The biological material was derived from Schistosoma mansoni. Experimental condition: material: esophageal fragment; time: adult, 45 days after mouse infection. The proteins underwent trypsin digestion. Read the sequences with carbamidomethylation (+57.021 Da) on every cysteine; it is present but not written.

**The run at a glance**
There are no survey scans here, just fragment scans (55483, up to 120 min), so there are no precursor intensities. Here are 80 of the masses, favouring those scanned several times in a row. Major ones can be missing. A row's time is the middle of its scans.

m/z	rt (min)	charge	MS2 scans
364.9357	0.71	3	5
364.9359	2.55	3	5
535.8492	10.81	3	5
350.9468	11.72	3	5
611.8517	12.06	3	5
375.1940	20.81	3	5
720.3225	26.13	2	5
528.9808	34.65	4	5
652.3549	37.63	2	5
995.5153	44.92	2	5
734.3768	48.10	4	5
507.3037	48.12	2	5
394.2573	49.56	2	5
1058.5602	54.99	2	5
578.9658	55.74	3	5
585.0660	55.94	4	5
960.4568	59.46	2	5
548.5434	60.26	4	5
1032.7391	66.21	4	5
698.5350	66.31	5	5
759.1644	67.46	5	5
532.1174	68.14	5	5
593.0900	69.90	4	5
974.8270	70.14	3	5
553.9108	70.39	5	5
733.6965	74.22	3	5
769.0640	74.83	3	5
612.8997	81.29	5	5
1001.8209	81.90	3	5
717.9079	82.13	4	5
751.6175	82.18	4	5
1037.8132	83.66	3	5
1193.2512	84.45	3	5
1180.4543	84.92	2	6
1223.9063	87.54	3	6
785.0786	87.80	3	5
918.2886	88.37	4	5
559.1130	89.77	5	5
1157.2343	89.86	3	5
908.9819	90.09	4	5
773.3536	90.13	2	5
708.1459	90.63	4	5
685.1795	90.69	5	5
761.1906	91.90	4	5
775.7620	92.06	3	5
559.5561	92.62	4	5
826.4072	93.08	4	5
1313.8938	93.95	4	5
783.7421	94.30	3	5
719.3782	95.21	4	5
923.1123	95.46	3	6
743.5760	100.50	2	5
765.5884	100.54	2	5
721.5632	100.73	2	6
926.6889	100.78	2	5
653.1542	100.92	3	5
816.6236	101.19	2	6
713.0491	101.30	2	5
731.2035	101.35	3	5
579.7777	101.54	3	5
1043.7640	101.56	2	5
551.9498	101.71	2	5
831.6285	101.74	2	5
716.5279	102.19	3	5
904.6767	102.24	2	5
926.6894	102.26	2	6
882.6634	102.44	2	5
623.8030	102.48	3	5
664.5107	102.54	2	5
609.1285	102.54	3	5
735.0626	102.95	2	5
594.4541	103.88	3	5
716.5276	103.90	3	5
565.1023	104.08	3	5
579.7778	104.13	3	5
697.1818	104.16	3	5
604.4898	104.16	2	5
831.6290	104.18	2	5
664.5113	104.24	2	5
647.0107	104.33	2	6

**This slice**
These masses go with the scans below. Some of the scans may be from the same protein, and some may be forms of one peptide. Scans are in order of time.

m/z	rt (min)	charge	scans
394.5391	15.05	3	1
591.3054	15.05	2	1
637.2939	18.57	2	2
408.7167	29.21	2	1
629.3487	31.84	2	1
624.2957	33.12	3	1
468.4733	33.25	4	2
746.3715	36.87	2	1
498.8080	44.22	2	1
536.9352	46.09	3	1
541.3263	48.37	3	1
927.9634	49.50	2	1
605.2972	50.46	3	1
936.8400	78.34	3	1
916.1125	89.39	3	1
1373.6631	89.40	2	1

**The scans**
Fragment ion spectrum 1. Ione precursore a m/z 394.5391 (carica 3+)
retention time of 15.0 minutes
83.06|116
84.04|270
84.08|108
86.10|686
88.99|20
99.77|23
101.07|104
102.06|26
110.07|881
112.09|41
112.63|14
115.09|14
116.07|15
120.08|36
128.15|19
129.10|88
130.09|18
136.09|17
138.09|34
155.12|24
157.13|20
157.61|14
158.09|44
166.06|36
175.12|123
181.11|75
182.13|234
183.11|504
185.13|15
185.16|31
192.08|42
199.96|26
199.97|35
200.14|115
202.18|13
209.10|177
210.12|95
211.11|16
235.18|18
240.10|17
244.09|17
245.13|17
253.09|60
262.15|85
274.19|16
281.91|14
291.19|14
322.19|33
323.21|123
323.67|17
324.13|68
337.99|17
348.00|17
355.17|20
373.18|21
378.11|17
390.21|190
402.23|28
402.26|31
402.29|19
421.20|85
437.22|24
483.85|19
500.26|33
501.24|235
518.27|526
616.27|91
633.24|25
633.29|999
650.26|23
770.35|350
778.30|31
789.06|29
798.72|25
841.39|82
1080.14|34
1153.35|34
Identified fragments: {"imm Q-NH3": 84.04, "imm L/I": 86.10, "a_1": 101.07, "imm H": 110.07, "imm R-NH3": 112.09, "internal-IA-CO": 157.13, "y_1-NH3": 158.09, "y_1": 175.12, "internal-AH-CO": 181.11, "internal-IA": 185.13, "a_2": 200.14, "internal-AH": 209.10, "b_2-H2O": 210.12, "b_2-NH3": 211.11, "internal-DQ": 244.09, "y_2-NH3": 245.13, "internal-HD": 253.09, "y_2": 262.15, "internal-IAH": 322.19, "b_3-H2O": 323.21, "b_6-H2O++": 323.67, "internal-AHD": 324.13, "y_3-NH3": 373.18, "y_3": 390.21, "y_7++": 421.20, "internal-IAHD": 437.22, "y_4-H2O": 500.26, "y_4-NH3": 501.24, "y_4": 518.27, "y_5-NH3": 616.27, "y_5": 633.29, "y_6": 770.35, "y_7": 841.39}
Shortlist:
- QVIAHDQQSR (very high, 99%)
From: Fer-1-related (A0A5K4EP01)

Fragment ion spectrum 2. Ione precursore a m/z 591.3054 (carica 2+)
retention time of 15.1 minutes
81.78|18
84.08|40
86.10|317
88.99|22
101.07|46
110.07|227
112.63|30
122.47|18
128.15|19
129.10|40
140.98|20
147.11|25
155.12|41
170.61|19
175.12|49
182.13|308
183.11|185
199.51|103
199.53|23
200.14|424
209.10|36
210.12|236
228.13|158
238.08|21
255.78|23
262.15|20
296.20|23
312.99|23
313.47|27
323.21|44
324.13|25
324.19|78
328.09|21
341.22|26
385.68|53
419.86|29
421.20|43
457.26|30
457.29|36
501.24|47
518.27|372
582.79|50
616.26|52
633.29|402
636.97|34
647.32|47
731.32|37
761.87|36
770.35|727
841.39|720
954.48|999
Same neutral mass as scan 1, in a different charge state and at about the same time. The peaks in common include scan 1's y_1, y_2, y_4, y_5, y_6, y_7 and y_7++.
Identified fragments: {"imm L/I": 86.10, "a_1": 101.07, "imm H": 110.07, "y_1": 175.12, "a_2": 200.14, "internal-AH": 209.10, "b_2-H2O": 210.12, "b_2": 228.13, "y_2": 262.15, "b_3-H2O": 323.21, "internal-AHD": 324.13, "b_3-NH3": 324.19, "b_3": 341.22, "y_6++": 385.68, "y_7++": 421.20, "y_4-NH3": 501.24, "y_4": 518.27, "parent-NH3++": 582.79, "y_5": 633.29, "b_6-NH3": 647.32, "y_6": 770.35, "y_7": 841.39, "y_8": 954.48}
Shortlist:
- QVIAHDQQSR (very high, 99%)
From: Fer-1-related (A0A5K4EP01)

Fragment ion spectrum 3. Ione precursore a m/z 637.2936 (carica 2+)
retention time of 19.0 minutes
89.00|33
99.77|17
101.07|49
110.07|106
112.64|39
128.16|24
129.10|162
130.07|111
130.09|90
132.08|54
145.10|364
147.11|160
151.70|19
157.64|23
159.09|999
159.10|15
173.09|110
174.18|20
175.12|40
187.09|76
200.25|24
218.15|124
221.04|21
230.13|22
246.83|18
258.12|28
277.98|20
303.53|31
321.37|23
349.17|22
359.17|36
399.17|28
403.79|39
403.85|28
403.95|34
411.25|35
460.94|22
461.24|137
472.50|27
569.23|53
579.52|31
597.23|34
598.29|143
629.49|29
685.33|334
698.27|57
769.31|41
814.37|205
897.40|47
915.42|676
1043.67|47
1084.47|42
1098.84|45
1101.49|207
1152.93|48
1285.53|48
Identified fragments: {"imm H": 110.07, "y_1-H2O": 129.10, "y_1-NH3": 130.09, "a_2": 145.10, "y_1": 147.11, "imm W": 159.09, "b_2": 173.09, "y_2": 218.15, "internal-AW-CO": 230.13, "internal-AW": 258.12, "b_3": 359.17, "y_4": 461.24, "y_5": 598.29, "y_6": 685.33, "y_7": 814.37, "y_8-H2O": 897.40, "y_8": 915.42, "y_9-NH3": 1084.47, "y_9": 1101.49}
Shortlist:
- TAWTESHNEAK (very high, 99%)
From: Fer-1-related (A0A5K4EP01)

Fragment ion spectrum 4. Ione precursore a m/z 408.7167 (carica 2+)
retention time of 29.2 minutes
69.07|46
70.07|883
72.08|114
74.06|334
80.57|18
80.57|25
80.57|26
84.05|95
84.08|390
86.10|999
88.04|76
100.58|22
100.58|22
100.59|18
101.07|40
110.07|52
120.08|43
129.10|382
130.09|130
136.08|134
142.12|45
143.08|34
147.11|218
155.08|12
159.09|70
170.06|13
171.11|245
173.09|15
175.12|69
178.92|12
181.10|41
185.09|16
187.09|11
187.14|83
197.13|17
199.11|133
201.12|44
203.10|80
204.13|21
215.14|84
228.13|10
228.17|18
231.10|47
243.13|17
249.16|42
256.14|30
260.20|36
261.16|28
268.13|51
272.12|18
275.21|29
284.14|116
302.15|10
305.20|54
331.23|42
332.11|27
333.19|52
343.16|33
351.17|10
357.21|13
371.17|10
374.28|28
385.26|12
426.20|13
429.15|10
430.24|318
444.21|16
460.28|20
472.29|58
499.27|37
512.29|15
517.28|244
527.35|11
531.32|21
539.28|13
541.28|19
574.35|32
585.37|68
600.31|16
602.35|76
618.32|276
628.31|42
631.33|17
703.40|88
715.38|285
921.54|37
Identified fragments: {"imm P": 70.07, "a_1": 74.06, "imm K-NH3": 84.08, "y_1-H2O": 129.10, "y_1-NH3": 130.09, "y_1": 147.11, "imm W": 159.09, "a_2": 171.11, "b_2-H2O": 181.10, "internal-SP": 185.09, "b_2": 199.11, "internal-PW-CO": 256.14, "internal-PW": 284.14, "y_2": 333.19, "internal-SPW": 371.17, "y_3": 430.24, "y_4-H2O": 499.27, "y_4": 517.28, "y_5-H2O": 600.31, "y_5": 618.32, "y_6": 715.38}
Shortlist:
- TPTSPWK (very high, 99%)
From: Fer-1-related (A0A5K4EP01)

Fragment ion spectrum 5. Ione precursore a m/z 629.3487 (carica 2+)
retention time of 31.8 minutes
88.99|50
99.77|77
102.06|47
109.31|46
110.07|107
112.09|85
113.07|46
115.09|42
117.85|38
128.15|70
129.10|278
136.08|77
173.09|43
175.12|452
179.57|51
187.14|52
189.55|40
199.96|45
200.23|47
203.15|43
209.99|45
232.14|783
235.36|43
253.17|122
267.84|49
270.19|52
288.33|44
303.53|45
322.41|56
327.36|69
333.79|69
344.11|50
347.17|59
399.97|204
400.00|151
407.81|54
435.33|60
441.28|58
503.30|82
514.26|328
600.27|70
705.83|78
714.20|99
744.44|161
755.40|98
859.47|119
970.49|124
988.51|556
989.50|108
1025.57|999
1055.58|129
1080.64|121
Identified fragments: {"imm E": 102.06, "imm R-NH3": 112.09, "y_1": 175.12, "b_2-NH3": 253.17, "b_2": 270.19, "y_4": 503.30, "b_4": 514.26, "y_6": 744.44, "b_6": 755.40, "y_7": 859.47, "b_8": 970.49, "y_8": 988.51}
Shortlist:
- LREDQLNTLR (very high, 99%)
From: Fer-1-related (A0A5K4EP01)

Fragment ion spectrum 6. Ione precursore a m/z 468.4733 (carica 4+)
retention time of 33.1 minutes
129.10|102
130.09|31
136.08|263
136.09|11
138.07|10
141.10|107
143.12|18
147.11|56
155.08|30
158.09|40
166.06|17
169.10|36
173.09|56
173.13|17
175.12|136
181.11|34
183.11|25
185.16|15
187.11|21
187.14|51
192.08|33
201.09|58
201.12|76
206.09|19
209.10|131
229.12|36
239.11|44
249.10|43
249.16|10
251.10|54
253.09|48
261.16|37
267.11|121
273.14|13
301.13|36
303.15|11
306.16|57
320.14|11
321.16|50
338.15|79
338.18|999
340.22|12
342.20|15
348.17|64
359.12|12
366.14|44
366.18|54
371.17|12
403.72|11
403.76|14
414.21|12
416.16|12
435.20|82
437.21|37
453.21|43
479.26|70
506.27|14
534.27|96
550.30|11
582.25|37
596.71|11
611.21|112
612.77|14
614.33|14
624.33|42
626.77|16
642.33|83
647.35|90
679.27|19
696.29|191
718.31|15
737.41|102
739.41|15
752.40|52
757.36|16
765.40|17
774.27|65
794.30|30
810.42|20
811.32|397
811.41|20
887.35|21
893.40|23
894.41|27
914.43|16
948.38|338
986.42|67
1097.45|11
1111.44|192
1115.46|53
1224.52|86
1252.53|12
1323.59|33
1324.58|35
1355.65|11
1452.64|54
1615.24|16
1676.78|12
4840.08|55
Identified fragments: {"imm Y": 136.08, "internal-PA-CO": 141.10, "y_1-NH3": 158.09, "internal-PA": 169.10, "y_1": 175.12, "internal-AH-CO": 181.11, "internal-EV-CO": 201.12, "internal-AH": 209.10, "internal-EV": 229.12, "internal-HE-CO": 239.11, "internal-HE-H2O": 249.10, "internal-HD": 253.09, "internal-HE": 267.11, "internal-YH-CO": 273.14, "internal-YH": 301.13, "internal-PAH": 306.16, "internal-AHE-H2O": 320.14, "y_2-NH3": 321.16, "internal-AHE": 338.15, "y_2": 338.18, "internal-EVL": 342.20, "internal-HEV-H2O": 348.17, "internal-DNE": 359.12, "internal-HEV": 366.18, "internal-LYH": 414.21, "internal-YHD": 416.16, "y_3-H2O": 435.20, "internal-AHEV": 437.21, "y_3": 453.21, "internal-HEVL": 479.26, "internal-PAHEV": 534.27, "y_4": 582.25, "y_9++": 612.77, "b_6": 647.35, "y_5-NH3": 679.27, "y_5": 696.29, "y_11-NH3++": 718.31, "y_6-NH3": 794.30, "y_6": 811.32, "y_7": 948.38, "y_8": 1111.44, "y_9": 1224.52, "y_10": 1323.59, "y_11": 1452.64}
Shortlist:
- IPAHEVLYHDNEDYR (very high, 99%)
From: Fer-1-related (A0A5K4EP01)

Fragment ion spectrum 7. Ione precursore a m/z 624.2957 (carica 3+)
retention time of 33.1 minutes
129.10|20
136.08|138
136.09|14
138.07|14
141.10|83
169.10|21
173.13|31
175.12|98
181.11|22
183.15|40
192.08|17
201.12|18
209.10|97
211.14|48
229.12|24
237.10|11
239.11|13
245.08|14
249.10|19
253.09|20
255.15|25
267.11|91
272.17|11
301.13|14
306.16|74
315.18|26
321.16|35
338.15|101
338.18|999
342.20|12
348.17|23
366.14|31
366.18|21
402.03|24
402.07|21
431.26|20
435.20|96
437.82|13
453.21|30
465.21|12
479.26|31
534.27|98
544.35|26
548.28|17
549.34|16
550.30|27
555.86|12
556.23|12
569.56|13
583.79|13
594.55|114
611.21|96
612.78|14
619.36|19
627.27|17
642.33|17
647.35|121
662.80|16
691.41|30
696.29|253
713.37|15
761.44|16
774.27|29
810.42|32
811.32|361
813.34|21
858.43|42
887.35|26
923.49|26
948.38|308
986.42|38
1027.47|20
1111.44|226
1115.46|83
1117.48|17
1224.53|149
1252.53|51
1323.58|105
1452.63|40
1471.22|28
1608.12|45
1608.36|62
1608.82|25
Same neutral mass as scan 6, at another charge and at about the same time. Recurring here: scan 6's y_3, y_5, y_6, y_7, y_8, y_9, y_10 and y_11.
Identified fragments: {"imm Y": 136.08, "internal-PA-CO": 141.10, "internal-PA": 169.10, "y_1": 175.12, "internal-AH-CO": 181.11, "a_2": 183.15, "internal-EV-CO": 201.12, "internal-AH": 209.10, "b_2": 211.14, "internal-EV": 229.12, "internal-HE-CO": 239.11, "internal-ED": 245.08, "internal-HE-H2O": 249.10, "internal-HD": 253.09, "internal-HE": 267.11, "internal-YH": 301.13, "internal-PAH": 306.16, "b_6-H2O++": 315.18, "y_2-NH3": 321.16, "internal-AHE": 338.15, "y_2": 338.18, "internal-EVL": 342.20, "internal-HEV-H2O": 348.17, "internal-HEV": 366.18, "y_3-H2O": 435.20, "y_3": 453.21, "internal-HEVL": 479.26, "internal-PAHEV": 534.27, "b_5": 548.28, "a_6": 619.36, "b_6": 647.35, "y_5": 696.29, "y_6": 811.32, "b_8": 923.49, "y_7": 948.38, "y_8": 1111.44, "y_9": 1224.53, "y_10": 1323.58, "y_11": 1452.63}
Shortlist:
- IPAHEVLYHDNEDYR (very high, 99%)
From: Fer-1-related (A0A5K4EP01)

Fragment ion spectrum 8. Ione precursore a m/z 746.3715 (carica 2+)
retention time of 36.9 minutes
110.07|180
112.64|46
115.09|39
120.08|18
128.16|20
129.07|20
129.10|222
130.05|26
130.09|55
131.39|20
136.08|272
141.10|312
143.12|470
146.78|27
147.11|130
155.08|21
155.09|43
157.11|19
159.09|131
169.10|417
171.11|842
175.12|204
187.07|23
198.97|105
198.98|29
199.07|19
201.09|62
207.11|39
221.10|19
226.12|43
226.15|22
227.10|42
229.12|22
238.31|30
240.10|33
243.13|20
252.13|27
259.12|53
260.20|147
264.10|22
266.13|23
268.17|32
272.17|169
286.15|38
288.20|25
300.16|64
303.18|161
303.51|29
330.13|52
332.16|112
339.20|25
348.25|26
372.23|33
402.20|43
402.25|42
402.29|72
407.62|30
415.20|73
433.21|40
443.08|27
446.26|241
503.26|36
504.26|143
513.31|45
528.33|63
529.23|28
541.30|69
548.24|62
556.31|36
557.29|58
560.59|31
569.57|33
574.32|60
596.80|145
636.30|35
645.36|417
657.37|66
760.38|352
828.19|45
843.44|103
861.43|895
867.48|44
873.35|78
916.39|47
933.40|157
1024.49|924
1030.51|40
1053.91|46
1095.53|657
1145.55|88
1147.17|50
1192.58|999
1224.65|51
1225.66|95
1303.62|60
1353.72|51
Identified fragments: {"y_1-H2O": 129.10, "y_1-NH3": 130.09, "imm Y": 136.08, "internal-PA-CO": 141.10, "a_2": 143.12, "y_1": 147.11, "internal-PA": 169.10, "b_2": 171.11, "internal-DA": 187.07, "internal-AE": 201.09, "internal-EP": 227.10, "internal-EL": 243.13, "y_2": 260.20, "b_3": 300.16, "internal-PAY": 332.16, "internal-PAYT": 433.21, "y_4": 446.26, "internal-PAYTD": 548.24, "y_5-H2O": 556.31, "y_5-NH3": 557.29, "y_5": 574.32, "y_11++": 596.80, "y_6": 645.36, "y_7": 760.38, "y_8": 861.43, "y_9": 1024.49, "y_10": 1095.53, "y_11": 1192.58, "y_12-H2O": 1303.62}
Shortlist:
- VAEPAYTDAQGELK (very high, 99%)
From: Fer-1-related (A0A5K4EP01)
Likely also present: KPDDWDDAM[Oxidation]DGEWERPQK, 3+, precursor 745.32. Ions: b_2 226.15, y_3 372.23, y_4 528.33, y_5 657.37, y_6 843.44

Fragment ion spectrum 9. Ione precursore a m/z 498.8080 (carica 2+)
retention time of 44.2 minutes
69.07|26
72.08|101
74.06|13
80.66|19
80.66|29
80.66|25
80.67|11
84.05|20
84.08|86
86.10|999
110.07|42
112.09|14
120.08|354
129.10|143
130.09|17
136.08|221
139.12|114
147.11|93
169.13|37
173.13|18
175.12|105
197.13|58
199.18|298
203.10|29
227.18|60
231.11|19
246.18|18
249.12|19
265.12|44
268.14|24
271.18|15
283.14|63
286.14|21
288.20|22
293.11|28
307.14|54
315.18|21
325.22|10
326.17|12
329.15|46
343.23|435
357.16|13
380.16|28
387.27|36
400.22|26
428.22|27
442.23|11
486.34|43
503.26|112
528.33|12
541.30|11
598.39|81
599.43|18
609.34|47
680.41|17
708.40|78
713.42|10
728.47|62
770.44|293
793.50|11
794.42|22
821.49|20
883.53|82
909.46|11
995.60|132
Identified fragments: {"imm V": 72.08, "imm K-NH3": 84.08, "imm L/I": 86.10, "y_1-H2O": 129.10, "y_1-NH3": 130.09, "y_1": 147.11, "internal-VP-CO": 169.13, "internal-VP": 197.13, "a_2": 199.18, "b_2": 227.18, "y_2": 246.18, "internal-LGD": 286.14, "y_3-H2O": 325.22, "internal-GDVG": 329.15, "y_3": 343.23, "y_6": 598.39, "y_7": 713.42, "y_8": 770.44, "y_9": 883.53}
Shortlist:
- ILGDVGVPVK (very high, 99%)
From: Fer-1-related (A0A5K4EP01)

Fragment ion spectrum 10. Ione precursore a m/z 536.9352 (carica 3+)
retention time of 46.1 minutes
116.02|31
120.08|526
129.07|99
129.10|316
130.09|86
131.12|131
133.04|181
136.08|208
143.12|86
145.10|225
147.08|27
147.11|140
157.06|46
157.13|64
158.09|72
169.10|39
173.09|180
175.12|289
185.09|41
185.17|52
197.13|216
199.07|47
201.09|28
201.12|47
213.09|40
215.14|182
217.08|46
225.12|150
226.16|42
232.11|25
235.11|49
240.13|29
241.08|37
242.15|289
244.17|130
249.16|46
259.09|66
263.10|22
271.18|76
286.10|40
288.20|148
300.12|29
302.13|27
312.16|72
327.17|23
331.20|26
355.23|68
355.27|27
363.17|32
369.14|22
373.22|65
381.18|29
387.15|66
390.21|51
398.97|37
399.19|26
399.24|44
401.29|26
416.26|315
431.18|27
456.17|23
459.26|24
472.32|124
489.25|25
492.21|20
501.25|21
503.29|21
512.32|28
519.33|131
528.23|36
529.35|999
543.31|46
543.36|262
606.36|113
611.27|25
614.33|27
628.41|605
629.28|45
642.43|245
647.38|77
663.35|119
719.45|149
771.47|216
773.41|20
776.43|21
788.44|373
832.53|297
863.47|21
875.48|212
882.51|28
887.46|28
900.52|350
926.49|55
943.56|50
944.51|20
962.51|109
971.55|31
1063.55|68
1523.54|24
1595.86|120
Identified fragments: {"imm C(cam)": 133.04, "y_1-NH3": 158.09, "y_1": 175.12, "a_2": 215.14, "b_2-H2O": 225.12, "y_2-NH3": 271.18, "y_2": 288.20, "b_3-H2O": 312.16, "b_4-H2O": 399.19, "y_3-NH3": 399.24, "y_3": 416.26, "internal-CVLQ": 501.25, "y_4-NH3": 512.32, "b_5-H2O": 528.23, "y_4": 529.35, "y_5": 628.41, "b_6-H2O": 629.28, "y_6": 788.44, "y_7": 875.48, "y_8": 962.51, "y_9": 1063.55}
Shortlist:
- ELSSETSSCVLQIR (very high, 99%)
From: Fer-1-related (A0A5K4EP01)
Likely also present: LQLLSPFKK, 2+, precursor 537.34. Ions: y_1 147.11, b_2 242.15, b_3 355.23, y_4 519.33, y_5 606.36, y_6 719.45, y_7 832.53

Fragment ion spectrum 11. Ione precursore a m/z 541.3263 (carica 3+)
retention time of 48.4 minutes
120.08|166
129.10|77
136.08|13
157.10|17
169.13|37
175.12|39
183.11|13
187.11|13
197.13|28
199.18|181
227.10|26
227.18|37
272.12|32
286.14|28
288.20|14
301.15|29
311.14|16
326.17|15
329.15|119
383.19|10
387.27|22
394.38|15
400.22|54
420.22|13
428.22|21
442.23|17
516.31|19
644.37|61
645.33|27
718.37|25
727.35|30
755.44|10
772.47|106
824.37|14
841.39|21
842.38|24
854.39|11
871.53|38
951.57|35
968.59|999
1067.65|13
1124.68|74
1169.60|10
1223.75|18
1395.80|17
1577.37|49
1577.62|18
Compared with scan 9, this peptide measures about 625.36 Da heavier. Recurring here: scan 9's b_2. Shifted by that mass: scan 9's y_1 to 772.47 (y_6 here), y_2 to 871.53 (y_7 here), y_3 to 968.59 (y_8 here), y_6 to 1223.75 (y_11 here), y_8 to 1395.80 (y_13 here).
Identified fragments: {"internal-VG-CO": 129.10, "internal-VG": 157.10, "internal-VP-CO": 169.13, "y_1": 175.12, "internal-VP": 197.13, "a_2": 199.18, "b_2": 227.18, "internal-GDV": 272.12, "internal-LGD": 286.14, "y_2": 288.20, "internal-GDVG": 329.15, "y_3": 387.27, "y_4": 516.31, "y_5": 644.37, "y_6-NH3": 755.44, "y_6": 772.47, "y_7": 871.53, "y_8-NH3": 951.57, "y_8": 968.59, "y_9": 1067.65, "y_10": 1124.68, "y_11": 1223.75, "y_13": 1395.80}
Shortlist:
- ILGDVGVPVKQEVLR (very high, 99%)
From: Fer-1-related (A0A5K4EP01)

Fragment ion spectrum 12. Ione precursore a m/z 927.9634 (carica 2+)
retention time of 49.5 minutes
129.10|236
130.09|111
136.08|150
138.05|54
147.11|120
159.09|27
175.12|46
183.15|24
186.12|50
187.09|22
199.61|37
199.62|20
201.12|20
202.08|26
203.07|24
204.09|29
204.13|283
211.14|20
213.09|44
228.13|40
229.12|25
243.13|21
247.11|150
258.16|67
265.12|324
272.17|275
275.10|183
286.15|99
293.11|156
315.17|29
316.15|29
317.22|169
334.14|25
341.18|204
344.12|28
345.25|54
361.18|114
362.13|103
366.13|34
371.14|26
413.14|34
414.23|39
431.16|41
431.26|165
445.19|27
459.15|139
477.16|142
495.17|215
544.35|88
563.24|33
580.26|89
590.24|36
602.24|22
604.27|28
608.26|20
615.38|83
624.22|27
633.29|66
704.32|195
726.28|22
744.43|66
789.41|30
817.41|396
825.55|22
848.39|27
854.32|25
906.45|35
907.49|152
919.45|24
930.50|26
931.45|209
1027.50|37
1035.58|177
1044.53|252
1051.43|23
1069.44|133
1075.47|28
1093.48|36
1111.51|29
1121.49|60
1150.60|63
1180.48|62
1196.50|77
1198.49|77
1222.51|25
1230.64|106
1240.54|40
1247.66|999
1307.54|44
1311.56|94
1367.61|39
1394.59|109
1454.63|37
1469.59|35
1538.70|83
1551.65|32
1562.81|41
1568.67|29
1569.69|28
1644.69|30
Identified fragments: {"y_1-H2O": 129.10, "y_1-NH3": 130.09, "imm Y": 136.08, "y_1": 147.11, "internal-LP-CO": 183.15, "y_2-H2O": 186.12, "internal-SD": 203.07, "y_2": 204.13, "internal-LP": 211.14, "internal-PD": 213.09, "internal-LN": 228.13, "internal-DL": 229.12, "a_2": 265.12, "b_2-H2O": 275.10, "b_2": 293.11, "internal-SDL": 316.15, "y_3": 317.22, "internal-PDK": 341.18, "b_3-H2O": 362.13, "internal-YSD": 366.13, "y_4-NH3": 414.23, "y_4": 431.26, "b_4-H2O": 477.16, "b_4": 495.17, "y_5": 544.35, "a_5": 580.26, "b_5-H2O": 590.24, "b_5": 608.26, "y_6": 615.38, "internal-PDKYE": 633.29, "b_12-NH3++": 704.32, "y_7": 744.43, "y_8": 907.49, "parent-NH3++": 919.45, "y_9": 1035.58, "b_9-H2O": 1093.48, "y_10": 1150.60, "y_11-NH3": 1230.64, "b_10": 1240.54, "y_11": 1247.66, "b_11": 1311.56, "b_13": 1538.70, "y_14": 1562.81}
Shortlist:
- EYSDLPDKYEALNLGK (very high, 99%)
From: Fer-1-related (A0A5K4EP01)
Likely also present: SLNFSGEGSEMIQDGER, 2+, precursor 928.41. Ions: y_1 175.12, b_2 201.12, b_3 315.17, y_5 604.27, y_7 848.39, y_10 1121.49, y_13 1394.59

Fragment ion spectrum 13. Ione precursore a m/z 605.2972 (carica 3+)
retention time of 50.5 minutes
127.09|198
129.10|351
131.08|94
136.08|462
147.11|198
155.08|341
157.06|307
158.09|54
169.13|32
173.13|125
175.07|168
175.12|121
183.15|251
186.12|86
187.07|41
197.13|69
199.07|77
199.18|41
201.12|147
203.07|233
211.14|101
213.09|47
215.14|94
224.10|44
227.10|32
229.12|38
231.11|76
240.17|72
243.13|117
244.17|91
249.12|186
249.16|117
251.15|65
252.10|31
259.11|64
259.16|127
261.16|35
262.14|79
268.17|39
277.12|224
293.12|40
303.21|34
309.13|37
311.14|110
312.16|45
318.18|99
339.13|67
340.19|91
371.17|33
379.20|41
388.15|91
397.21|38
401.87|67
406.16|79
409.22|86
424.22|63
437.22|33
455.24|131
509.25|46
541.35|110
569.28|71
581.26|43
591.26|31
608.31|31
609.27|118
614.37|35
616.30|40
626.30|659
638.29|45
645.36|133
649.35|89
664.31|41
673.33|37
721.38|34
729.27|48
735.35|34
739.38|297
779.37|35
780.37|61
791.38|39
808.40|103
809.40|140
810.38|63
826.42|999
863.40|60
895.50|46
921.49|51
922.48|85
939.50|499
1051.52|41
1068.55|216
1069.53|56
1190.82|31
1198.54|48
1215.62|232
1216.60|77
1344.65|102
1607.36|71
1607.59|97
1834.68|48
Identified fragments: {"internal-GP-CO": 127.09, "y_1-H2O": 129.10, "y_2++": 131.08, "y_1": 147.11, "internal-GP": 155.08, "internal-IS-CO": 173.13, "a_2": 175.07, "internal-PI-CO": 183.15, "internal-IS": 201.12, "b_2": 203.07, "internal-PI": 211.14, "internal-IE-CO": 215.14, "internal-IE": 243.13, "internal-EF-CO": 249.12, "internal-EF-H2O": 259.11, "y_2": 261.16, "internal-GPI": 268.17, "internal-EF": 277.12, "internal-GNH": 309.13, "y_3": 318.18, "b_4-H2O": 339.13, "internal-PIE": 340.19, "internal-EFE-H2O": 388.15, "internal-GPIE": 397.21, "internal-EFE": 406.16, "y_4-H2O": 437.22, "y_4": 455.24, "y_5": 569.28, "b_6-H2O": 581.26, "y_11++": 608.31, "y_6-NH3": 609.27, "internal-PIEFE": 616.30, "y_6": 626.30, "y_7": 739.38, "y_8-H2O": 808.40, "y_8-NH3": 809.40, "y_8": 826.42, "y_9-H2O": 921.49, "y_9-NH3": 922.48, "y_9": 939.50, "y_10-NH3": 1051.52, "y_10": 1068.55, "y_11": 1215.62, "y_12": 1344.65}
Shortlist:
- SDGPIEFEISIGNHGNK (very high, 99%)
From: Fer-1-related (A0A5K4EP01)

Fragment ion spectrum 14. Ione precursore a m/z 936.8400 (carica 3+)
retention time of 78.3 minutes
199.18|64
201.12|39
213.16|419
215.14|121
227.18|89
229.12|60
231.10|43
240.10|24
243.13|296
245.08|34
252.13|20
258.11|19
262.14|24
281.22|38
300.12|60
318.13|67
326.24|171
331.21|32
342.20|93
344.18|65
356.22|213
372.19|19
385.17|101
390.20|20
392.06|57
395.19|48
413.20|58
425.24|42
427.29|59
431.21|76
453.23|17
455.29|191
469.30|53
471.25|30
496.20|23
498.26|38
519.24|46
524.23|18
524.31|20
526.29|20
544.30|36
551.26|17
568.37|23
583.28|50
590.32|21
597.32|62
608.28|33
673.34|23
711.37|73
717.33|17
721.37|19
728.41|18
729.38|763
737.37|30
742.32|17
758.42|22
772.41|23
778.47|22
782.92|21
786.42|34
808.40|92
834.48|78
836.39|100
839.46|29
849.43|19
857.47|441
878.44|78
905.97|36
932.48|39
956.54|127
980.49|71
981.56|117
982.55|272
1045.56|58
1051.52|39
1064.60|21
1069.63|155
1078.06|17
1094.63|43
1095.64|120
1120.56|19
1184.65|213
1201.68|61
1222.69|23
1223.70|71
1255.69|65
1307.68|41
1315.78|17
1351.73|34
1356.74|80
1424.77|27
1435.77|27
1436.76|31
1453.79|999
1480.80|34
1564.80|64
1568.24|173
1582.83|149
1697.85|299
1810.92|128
Identified fragments: {"internal-LL-CO": 199.18, "internal-LS": 201.12, "b_2": 213.16, "internal-LE-CO": 215.14, "internal-LL": 227.18, "internal-LD": 229.12, "internal-TE": 231.10, "internal-EQ-H2O": 240.10, "internal-LE": 243.13, "internal-DE": 245.08, "internal-EQ": 258.11, "y_2": 262.14, "internal-STE-H2O": 300.12, "internal-STE": 318.13, "b_3": 326.24, "internal-LLD": 342.20, "internal-TEL": 344.18, "internal-LLE": 356.22, "y_3-H2O": 372.19, "internal-PTAD": 385.17, "y_3": 390.20, "a_4": 427.29, "internal-ELST": 431.21, "b_4": 455.29, "internal-LLEL": 469.30, "internal-ELLD": 471.25, "internal-PTADL": 498.26, "y_4": 519.24, "b_5": 568.37, "internal-PLEQD": 583.28, "internal-PTADLV": 597.32, "y_6-H2O": 711.37, "y_6": 729.38, "y_14-H2O++": 782.92, "y_7-H2O": 839.46, "y_15++": 849.43, "y_7": 857.47, "y_16++": 905.97, "y_8": 956.54, "y_9": 1069.63, "y_10": 1184.65, "y_11": 1255.69, "y_12": 1356.74, "y_13-H2O": 1435.77, "y_13-NH3": 1436.76, "y_13": 1453.79, "y_14": 1582.83, "y_15": 1697.85}
Shortlist:
- VLLELSTELLDEPTADLVKPLEQDK (very high, 99%)
From: Fer-1-related (A0A5K4EP01)

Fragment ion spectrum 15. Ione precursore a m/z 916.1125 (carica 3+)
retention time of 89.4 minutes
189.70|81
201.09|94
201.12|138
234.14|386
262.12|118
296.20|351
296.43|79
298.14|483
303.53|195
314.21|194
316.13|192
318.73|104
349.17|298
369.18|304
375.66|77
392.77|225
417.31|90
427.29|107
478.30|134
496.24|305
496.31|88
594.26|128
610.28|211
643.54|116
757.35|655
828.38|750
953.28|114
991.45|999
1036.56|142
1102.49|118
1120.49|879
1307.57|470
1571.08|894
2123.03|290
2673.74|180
Identified fragments: {"internal-AE": 201.09, "b_2": 201.12, "y_2": 234.14, "internal-FN": 262.12, "b_3-H2O": 296.20, "internal-EPA": 298.14, "b_3": 314.21, "internal-WE": 316.13, "y_3": 349.17, "internal-PAEA": 369.18, "b_4": 427.29, "y_4": 496.24, "y_5": 610.28, "y_6": 757.35, "y_7": 828.38, "y_8": 991.45, "y_9-H2O": 1102.49, "y_9": 1120.49}
Shortlist:
- LSLLQSLSTEPAEAWEYAFNFDSK (high, 90%)
From: Fer-1-related (A0A5K4EP01)

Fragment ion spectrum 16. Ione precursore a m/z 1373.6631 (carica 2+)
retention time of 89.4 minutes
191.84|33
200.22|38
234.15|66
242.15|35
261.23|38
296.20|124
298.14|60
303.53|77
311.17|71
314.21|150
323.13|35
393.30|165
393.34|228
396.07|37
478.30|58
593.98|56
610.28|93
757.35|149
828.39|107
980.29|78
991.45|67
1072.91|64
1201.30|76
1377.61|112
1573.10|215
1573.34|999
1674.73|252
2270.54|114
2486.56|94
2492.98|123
The same neutral mass as scan 15, at another charge and at about the same time. Shared peaks include that scan's b_3, y_2, y_5, y_6, y_7 and y_8.
Identified fragments: {"y_2": 234.15, "b_3-H2O": 296.20, "internal-EPA": 298.14, "b_3": 314.21, "y_5": 610.28, "y_6": 757.35, "y_7": 828.39, "y_8": 991.45, "y_11": 1377.61, "y_14": 1674.73}
Shortlist:
- LSLLQSLSTEPAEAWEYAFNFDSK (high, 90%)
From: Fer-1-related (A0A5K4EP01)

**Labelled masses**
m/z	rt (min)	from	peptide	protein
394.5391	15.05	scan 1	QVIAHDQQSR	Fer-1-related (A0A5K4EP01)
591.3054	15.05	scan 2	QVIAHDQQSR	Fer-1-related (A0A5K4EP01)
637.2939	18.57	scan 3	TAWTESHNEAK	Fer-1-related (A0A5K4EP01)
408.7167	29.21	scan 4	TPTSPWK	Fer-1-related (A0A5K4EP01)
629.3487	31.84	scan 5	LREDQLNTLR	Fer-1-related (A0A5K4EP01)
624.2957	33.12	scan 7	IPAHEVLYHDNEDYR	Fer-1-related (A0A5K4EP01)
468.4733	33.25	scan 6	IPAHEVLYHDNEDYR	Fer-1-related (A0A5K4EP01)
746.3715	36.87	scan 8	VAEPAYTDAQGELK	Fer-1-related (A0A5K4EP01)
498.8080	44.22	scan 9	ILGDVGVPVK	Fer-1-related (A0A5K4EP01)
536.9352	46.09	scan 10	ELSSETSSCVLQIR	Fer-1-related (A0A5K4EP01)
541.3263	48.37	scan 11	ILGDVGVPVKQEVLR	Fer-1-related (A0A5K4EP01)
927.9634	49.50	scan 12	EYSDLPDKYEALNLGK	Fer-1-related (A0A5K4EP01)
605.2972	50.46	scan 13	SDGPIEFEISIGNHGNK	Fer-1-related (A0A5K4EP01)
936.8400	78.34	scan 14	VLLELSTELLDEPTADLVKPLEQDK	Fer-1-related (A0A5K4EP01)
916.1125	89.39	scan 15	LSLLQSLSTEPAEAWEYAFNFDSK	Fer-1-related (A0A5K4EP01)
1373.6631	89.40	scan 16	LSLLQSLSTEPAEAWEYAFNFDSK	Fer-1-related (A0A5K4EP01)

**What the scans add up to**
- Scans 1, 2, 3, 4, 5, 6, 7, 8, 9, 10, 11, 12, 13, 14, 15 and 16: 13 peptides of Fer-1-related (A0A5K4EP01). These scans cover residues 519-534, 544-568, 597-613, 734-743, 800-814, 859-869, 955-975, 1037-1085 and 1109-1122 of its 2083 residues.